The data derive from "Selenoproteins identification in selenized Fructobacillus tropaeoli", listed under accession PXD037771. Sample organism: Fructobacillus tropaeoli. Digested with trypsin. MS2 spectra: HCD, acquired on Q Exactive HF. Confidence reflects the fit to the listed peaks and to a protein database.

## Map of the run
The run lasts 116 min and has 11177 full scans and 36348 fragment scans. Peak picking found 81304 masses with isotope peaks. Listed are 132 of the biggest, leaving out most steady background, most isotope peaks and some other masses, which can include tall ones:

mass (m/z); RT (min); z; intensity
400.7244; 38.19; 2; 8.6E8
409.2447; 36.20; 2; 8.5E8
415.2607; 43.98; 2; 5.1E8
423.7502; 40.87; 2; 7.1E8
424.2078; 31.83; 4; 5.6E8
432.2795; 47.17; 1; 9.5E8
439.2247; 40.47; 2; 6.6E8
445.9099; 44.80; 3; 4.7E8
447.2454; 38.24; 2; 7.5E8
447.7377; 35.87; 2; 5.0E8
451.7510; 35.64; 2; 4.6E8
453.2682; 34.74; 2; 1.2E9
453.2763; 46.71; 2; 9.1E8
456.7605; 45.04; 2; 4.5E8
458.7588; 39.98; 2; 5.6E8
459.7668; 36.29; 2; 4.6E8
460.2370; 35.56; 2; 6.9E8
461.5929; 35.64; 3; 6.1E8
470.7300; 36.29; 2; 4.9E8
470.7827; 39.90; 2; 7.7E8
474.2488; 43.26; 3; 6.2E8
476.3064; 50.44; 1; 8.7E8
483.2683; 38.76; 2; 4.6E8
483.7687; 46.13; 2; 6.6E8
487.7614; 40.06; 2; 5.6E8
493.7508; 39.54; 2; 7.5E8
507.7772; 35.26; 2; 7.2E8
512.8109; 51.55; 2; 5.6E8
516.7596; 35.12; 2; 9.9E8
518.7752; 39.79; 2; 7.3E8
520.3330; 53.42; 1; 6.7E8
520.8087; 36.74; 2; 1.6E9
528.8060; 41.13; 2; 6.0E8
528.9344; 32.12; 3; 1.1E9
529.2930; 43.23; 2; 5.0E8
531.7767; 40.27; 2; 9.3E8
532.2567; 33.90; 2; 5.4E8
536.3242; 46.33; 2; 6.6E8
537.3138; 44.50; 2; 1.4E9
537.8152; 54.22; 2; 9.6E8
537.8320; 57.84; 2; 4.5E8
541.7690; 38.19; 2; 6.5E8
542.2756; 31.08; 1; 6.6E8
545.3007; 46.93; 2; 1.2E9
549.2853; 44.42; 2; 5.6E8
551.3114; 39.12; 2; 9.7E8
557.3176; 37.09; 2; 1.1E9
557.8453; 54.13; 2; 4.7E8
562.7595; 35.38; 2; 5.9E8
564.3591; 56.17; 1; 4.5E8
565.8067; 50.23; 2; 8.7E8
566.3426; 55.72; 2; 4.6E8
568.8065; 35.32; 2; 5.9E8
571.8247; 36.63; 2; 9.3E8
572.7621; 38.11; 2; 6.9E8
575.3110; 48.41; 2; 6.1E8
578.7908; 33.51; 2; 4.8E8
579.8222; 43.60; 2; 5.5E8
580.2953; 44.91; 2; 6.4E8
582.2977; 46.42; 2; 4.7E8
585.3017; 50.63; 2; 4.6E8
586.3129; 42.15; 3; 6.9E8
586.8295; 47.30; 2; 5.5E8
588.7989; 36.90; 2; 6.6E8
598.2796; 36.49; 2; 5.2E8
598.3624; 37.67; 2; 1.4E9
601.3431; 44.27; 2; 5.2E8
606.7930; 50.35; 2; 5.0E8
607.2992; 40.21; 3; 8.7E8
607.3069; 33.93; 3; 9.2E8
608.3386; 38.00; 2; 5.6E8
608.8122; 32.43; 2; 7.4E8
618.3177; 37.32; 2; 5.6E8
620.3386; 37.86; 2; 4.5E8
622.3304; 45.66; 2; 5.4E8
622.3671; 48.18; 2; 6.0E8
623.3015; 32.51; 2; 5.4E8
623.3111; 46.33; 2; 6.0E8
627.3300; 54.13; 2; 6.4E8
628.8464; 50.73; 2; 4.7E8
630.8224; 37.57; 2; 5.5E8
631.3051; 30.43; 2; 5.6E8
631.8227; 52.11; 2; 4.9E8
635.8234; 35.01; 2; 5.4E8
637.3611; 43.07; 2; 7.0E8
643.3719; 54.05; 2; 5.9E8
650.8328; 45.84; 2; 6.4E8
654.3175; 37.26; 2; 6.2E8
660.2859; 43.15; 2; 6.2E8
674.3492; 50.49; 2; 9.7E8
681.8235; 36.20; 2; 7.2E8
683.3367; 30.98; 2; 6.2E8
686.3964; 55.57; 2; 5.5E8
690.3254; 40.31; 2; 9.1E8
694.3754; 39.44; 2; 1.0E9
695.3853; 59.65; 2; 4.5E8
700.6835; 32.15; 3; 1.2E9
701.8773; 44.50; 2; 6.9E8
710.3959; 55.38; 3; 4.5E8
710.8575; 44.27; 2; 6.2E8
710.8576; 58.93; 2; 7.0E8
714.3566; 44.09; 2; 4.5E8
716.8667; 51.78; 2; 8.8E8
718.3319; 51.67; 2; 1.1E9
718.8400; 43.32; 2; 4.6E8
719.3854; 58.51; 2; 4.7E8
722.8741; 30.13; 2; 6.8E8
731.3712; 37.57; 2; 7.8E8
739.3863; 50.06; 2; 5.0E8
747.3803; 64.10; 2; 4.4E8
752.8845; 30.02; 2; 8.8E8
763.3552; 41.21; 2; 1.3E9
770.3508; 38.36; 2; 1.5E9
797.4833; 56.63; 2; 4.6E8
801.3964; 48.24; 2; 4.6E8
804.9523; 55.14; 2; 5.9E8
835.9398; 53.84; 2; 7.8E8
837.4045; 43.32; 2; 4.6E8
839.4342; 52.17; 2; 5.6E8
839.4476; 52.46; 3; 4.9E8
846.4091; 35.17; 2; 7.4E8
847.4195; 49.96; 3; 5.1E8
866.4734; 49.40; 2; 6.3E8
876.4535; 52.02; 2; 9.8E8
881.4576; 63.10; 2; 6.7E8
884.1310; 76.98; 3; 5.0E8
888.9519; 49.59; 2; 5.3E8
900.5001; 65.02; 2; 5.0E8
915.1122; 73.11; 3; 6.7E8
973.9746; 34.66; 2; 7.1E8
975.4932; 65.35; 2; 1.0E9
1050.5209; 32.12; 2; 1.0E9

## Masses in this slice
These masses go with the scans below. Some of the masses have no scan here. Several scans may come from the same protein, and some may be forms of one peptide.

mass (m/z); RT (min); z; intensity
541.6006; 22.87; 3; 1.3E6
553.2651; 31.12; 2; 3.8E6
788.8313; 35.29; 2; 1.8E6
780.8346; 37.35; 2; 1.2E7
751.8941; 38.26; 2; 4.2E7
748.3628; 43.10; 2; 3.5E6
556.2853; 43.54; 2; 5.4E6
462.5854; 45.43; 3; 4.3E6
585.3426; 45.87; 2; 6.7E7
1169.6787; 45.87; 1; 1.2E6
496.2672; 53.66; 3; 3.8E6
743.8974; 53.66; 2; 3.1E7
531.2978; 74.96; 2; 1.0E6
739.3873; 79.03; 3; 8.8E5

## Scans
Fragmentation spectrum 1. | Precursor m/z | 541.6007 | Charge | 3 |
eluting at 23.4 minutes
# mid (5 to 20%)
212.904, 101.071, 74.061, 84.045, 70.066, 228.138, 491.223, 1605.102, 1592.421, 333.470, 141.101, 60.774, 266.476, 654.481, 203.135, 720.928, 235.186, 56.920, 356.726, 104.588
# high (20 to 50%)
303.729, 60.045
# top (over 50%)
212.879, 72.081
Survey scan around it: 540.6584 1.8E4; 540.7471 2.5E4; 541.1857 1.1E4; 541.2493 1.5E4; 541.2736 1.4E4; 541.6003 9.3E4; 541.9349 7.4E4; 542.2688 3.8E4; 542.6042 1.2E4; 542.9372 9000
What it could be: unidentified

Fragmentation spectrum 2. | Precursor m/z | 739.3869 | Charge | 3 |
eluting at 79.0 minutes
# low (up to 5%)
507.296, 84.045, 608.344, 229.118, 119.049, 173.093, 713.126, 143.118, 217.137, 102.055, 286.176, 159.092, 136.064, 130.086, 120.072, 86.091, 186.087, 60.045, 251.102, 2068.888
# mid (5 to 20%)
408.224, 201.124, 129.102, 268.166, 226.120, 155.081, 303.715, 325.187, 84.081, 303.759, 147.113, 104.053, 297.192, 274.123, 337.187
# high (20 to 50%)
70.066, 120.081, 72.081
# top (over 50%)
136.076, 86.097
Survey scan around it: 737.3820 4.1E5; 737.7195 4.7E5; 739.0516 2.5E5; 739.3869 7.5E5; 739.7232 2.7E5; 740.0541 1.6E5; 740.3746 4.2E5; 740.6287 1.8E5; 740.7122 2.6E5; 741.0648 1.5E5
What it could be: none found

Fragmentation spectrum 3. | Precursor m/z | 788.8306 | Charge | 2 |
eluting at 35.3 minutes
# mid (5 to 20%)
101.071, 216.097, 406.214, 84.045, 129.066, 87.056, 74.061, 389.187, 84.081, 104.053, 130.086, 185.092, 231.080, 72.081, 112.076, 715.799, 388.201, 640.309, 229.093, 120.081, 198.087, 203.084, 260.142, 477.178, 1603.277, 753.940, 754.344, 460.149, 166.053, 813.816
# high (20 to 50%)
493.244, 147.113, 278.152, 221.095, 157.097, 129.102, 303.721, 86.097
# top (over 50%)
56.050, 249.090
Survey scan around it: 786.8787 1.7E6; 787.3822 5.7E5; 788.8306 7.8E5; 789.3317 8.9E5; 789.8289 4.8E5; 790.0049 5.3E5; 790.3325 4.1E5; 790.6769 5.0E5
What it could be:
  M[Oxidation]TNNSQMNFSQMK [99%]
Protein: MFS family (AraJ) (FTRO_0070360, A0A3F3H0V0)
Assigned peaks: [(74.06, "T immonium"), (84.05, "Q-NH3 immonium"), (84.08, "K-NH3 immonium"), (87.06, "N immonium"), (101.07, "Q immonium"), (104.05, "M immonium"), (120.08, "F immonium"), (129.10, "y1-H2O"), (130.09, "y1-NH3"), (147.11, "y1"), (185.09, "b2-CH4SO"), (198.09, "TN-H2O internal"), (216.10, "TN internal"), (221.10, "a2"), (229.09, "NN internal"), (231.08, "b2-H2O"), (249.09, "b2"), (260.14, "y2-H2O"), (278.15, "y2"), (388.20, "y3-H2O"), (389.19, "y3-NH3"), (406.21, "y3"), (460.15, "b4-NH3"), (477.18, "b4"), (493.24, "y4"), (640.31, "y5"), (754.34, "y6")]

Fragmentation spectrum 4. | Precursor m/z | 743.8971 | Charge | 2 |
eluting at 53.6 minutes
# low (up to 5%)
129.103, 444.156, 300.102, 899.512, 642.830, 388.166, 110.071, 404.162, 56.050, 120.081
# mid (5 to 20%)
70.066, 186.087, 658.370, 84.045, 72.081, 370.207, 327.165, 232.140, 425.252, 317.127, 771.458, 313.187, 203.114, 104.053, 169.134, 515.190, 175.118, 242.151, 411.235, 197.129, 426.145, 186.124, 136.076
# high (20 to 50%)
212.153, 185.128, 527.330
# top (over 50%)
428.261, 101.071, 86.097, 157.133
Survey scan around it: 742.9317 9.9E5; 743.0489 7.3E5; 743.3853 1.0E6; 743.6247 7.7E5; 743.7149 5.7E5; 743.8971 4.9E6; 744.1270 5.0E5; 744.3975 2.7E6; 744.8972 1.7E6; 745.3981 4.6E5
What it could be:
  AIQGMSGALMVPVGR [99%]
Protein: MFS family (AraJ) (FTRO_0070360, A0A3F3H0V0)
Assigned peaks: [(70.07, "P immonium"), (72.08, "V immonium"), (84.05, "Q-NH3 immonium"), (86.10, "L/I immonium"), (101.07, "Q immonium"), (104.05, "M immonium"), (157.13, "a2"), (169.13, "VP-CO internal"), (175.12, "y1"), (185.13, "b2"), (186.09, "QG internal"), (197.13, "VP internal"), (232.14, "y2"), (242.15, "IQ internal"), (313.19, "b3"), (317.13, "QGM internal"), (370.21, "b4"), (404.16, "QGMS internal"), (411.24, "y4-NH3"), (428.26, "y4"), (527.33, "y5"), (642.83, "y13-H2O²⁺"), (658.37, "y6"), (771.46, "y7"), (899.51, "y9")]

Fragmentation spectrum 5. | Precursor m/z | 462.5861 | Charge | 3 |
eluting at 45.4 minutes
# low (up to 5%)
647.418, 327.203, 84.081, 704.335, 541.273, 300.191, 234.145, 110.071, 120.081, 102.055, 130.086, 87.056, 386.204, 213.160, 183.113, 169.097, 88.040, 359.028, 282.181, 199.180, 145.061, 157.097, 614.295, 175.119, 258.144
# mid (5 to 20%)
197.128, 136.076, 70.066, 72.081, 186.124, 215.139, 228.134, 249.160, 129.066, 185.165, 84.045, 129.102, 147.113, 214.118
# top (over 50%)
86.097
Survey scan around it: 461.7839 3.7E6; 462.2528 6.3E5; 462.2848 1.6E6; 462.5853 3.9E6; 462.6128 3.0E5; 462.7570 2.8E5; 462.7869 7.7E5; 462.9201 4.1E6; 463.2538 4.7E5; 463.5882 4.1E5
What it could be: no peptide assigned

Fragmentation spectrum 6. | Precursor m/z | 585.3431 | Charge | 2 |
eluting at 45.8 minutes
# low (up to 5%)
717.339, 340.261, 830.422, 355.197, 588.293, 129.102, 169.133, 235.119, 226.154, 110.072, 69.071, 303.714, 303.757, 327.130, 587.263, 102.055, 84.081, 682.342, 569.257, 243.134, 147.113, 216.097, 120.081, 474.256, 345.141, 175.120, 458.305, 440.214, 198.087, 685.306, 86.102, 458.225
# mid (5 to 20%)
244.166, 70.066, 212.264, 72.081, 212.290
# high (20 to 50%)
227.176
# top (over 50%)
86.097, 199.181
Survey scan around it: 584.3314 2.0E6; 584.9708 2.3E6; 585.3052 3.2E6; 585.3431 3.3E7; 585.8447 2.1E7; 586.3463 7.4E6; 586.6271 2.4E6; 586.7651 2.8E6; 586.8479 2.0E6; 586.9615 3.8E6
What it could be:
  LIILENTEPK [99%]
Protein: MFS family (AraJ) (FTRO_0070360, A0A3F3H0V0)
Assigned peaks: [(70.07, "P immonium"), (84.08, "K-NH3 immonium"), (86.10, "L/I immonium"), (102.06, "E immonium"), (129.10, "y1-H2O"), (147.11, "y1"), (198.09, "NT-H2O internal"), (199.18, "a2"), (216.10, "NT internal"), (226.15, "y2-H2O"), (227.18, "b2"), (243.13, "LE internal"), (244.17, "y2"), (327.13, "ENT-H2O internal"), (340.26, "b3"), (345.14, "ENT internal"), (355.20, "y3-H2O"), (458.23, "LENT internal"), (474.26, "y4"), (588.29, "y5"), (717.34, "y6"), (830.42, "y7")]

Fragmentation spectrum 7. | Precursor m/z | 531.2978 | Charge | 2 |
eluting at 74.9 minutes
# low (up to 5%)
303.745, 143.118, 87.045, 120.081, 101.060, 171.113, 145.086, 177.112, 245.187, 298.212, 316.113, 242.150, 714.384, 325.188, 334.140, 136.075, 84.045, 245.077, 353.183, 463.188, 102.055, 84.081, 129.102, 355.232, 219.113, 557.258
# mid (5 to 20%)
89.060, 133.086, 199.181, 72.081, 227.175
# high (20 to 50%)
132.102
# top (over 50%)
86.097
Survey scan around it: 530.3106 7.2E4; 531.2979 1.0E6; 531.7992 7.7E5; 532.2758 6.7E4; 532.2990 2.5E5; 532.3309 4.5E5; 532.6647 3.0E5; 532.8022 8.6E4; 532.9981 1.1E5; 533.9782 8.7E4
What it could be: not identified

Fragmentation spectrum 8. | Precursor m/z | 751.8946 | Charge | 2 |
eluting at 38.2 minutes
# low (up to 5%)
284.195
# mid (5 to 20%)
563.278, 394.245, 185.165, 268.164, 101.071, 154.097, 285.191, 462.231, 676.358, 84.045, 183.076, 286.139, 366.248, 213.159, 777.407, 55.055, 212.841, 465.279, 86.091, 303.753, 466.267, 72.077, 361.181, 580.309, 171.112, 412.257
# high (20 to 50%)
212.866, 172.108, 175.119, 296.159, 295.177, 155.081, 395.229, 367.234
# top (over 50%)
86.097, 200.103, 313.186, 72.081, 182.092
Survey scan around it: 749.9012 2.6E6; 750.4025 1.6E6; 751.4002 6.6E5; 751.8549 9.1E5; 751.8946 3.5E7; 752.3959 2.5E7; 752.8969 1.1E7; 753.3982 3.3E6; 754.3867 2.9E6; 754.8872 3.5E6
What it could be:
  AIQGM[Oxidation]SGALMVPVGR [30%]
  AIQGMSGALM[Oxidation]VPVGR [25%]
The peaks do not settle the modification site.
Protein: MFS family (AraJ) (FTRO_0070360, A0A3F3H0V0), if the peptide is right
Assigned peaks for the leading candidate: [(72.08, "V immonium"), (84.05, "Q-NH3 immonium"), (86.10, "L/I immonium"), (101.07, "Q immonium"), (175.12, "y1"), (285.19, "a3"), (295.18, "b3-H2O"), (296.16, "b3-NH3"), (313.19, "b3")]

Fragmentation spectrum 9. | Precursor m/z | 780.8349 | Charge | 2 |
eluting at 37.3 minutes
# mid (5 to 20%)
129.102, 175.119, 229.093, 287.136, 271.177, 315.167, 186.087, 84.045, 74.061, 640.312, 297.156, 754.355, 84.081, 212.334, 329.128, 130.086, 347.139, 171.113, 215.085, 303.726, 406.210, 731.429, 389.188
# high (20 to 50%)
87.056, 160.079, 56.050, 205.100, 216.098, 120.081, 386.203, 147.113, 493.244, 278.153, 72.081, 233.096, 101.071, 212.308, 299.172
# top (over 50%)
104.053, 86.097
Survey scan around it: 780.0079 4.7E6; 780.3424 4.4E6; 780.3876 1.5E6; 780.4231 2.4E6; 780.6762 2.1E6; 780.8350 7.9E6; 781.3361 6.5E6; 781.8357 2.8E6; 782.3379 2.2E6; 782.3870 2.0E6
Relative to scan 3, this peptide measures about 15.99 Da lighter. Recurring here: that scan's y1, y2, y3, y4, y5 and y6. Shifted by that mass: that scan's b2 to 233.10.
What it could be:
  MTNNSQMNFSQMK [99%]
Protein: MFS family (AraJ) (FTRO_0070360, A0A3F3H0V0)
Assigned peaks: [(74.06, "T immonium"), (84.05, "Q-NH3 immonium"), (84.08, "K-NH3 immonium"), (87.06, "N immonium"), (101.07, "Q immonium"), (104.05, "M immonium"), (120.08, "F immonium"), (129.10, "y1-H2O"), (130.09, "y1-NH3"), (147.11, "y1"), (205.10, "a2"), (215.09, "b2-H2O"), (216.10, "TN internal"), (229.09, "NN internal"), (233.10, "b2"), (278.15, "y2"), (329.13, "b3-H2O"), (347.14, "b3"), (389.19, "y3-NH3"), (406.21, "y3"), (493.24, "y4"), (640.31, "y5"), (754.36, "y6")]

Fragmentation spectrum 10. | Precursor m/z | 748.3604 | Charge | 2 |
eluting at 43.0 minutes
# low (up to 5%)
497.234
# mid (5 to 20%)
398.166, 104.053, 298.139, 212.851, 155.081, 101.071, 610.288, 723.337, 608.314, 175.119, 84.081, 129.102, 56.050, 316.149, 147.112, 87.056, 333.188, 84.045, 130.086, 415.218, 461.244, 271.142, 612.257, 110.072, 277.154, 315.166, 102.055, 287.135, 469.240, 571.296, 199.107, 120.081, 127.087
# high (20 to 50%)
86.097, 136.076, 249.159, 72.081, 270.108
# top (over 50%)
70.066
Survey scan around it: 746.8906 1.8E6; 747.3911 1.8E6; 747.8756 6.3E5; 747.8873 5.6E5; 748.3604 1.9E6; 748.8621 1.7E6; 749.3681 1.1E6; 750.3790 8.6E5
What it could be:
  LYPGDQVDFQGTR [99%]
Protein: S4 domain containing protein YaaA (yaaA, A0A3F3HAI5)
Assigned peaks: [(70.07, "P immonium"), (72.08, "V immonium"), (84.05, "Q-NH3 immonium"), (86.10, "L/I immonium"), (101.07, "Q immonium"), (120.08, "F immonium"), (127.09, "PG-CO internal"), (136.08, "Y immonium"), (155.08, "PG internal"), (175.12, "y1"), (249.16, "a2"), (270.11, "PGD internal"), (277.15, "b2"), (287.14, "QGT internal"), (333.19, "y3"), (398.17, "PGDQ internal"), (461.24, "y4"), (497.23, "PGDQV internal"), (608.31, "y5"), (610.29, "y11²⁺"), (723.34, "y6")]

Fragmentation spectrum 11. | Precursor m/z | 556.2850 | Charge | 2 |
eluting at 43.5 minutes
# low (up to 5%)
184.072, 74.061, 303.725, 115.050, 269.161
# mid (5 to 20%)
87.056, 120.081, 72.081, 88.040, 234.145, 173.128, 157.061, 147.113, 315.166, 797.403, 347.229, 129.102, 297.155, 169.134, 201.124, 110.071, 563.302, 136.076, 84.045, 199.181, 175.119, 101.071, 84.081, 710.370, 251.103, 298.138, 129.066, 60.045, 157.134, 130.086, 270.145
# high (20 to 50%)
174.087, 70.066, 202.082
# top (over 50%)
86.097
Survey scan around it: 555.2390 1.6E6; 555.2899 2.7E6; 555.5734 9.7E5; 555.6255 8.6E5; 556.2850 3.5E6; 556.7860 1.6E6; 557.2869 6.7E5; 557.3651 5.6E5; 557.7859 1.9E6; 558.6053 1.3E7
What it could be:
  NSLSFSELSK [99%]
Protein: MFS family (AraJ) (FTRO_0070360, A0A3F3H0V0)
Assigned peaks: [(60.05, "S immonium"), (84.05, "E-H2O immonium"), (84.08, "K-NH3 immonium"), (86.10, "L/I immonium"), (87.06, "a1"), (120.08, "F immonium"), (129.10, "y1-H2O"), (130.09, "y1-NH3"), (147.11, "y1"), (173.13, "SL-CO internal"), (174.09, "a2"), (184.07, "b2-H2O"), (201.12, "SL internal"), (202.08, "b2"), (234.15, "y2"), (297.16, "b3-H2O"), (298.14, "b3-NH3"), (315.17, "b3"), (347.23, "y3"), (563.30, "y5"), (710.37, "y6"), (797.40, "y7")]

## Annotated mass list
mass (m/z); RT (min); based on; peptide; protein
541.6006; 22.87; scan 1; unknown; -
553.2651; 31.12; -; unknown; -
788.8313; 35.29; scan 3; M[Oxidation]TNNSQMNFSQMK; MFS family (AraJ) (A0A3F3H0V0)
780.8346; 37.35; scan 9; MTNNSQMNFSQMK; MFS family (AraJ) (A0A3F3H0V0)
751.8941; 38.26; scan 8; AIQGM[Oxidation]SGALMVPVGR (only a guess); MFS family (AraJ) (A0A3F3H0V0), if the peptide is right
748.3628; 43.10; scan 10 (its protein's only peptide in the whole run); LYPGDQVDFQGTR; yaaA (rests on one peptide)
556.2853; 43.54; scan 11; NSLSFSELSK; MFS family (AraJ) (A0A3F3H0V0)
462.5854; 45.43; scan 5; unknown; -
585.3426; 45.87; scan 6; LIILENTEPK; MFS family (AraJ) (A0A3F3H0V0)
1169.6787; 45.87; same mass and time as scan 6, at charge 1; LIILENTEPK; MFS family (AraJ) (A0A3F3H0V0)
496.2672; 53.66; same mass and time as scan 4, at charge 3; AIQGMSGALMVPVGR; MFS family (AraJ) (A0A3F3H0V0)
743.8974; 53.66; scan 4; AIQGMSGALMVPVGR; MFS family (AraJ) (A0A3F3H0V0)
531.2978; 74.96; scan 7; unknown; -
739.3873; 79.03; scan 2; unknown; -

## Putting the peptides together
- Scans 3, 4, 6, 9 and 11: 4 peptides of MFS family (AraJ) (FTRO_0070360, A0A3F3H0V0). These scans cover residues 1-13, 110-134 and 380-389 of its 462 residues. Scan 8 may belong here too.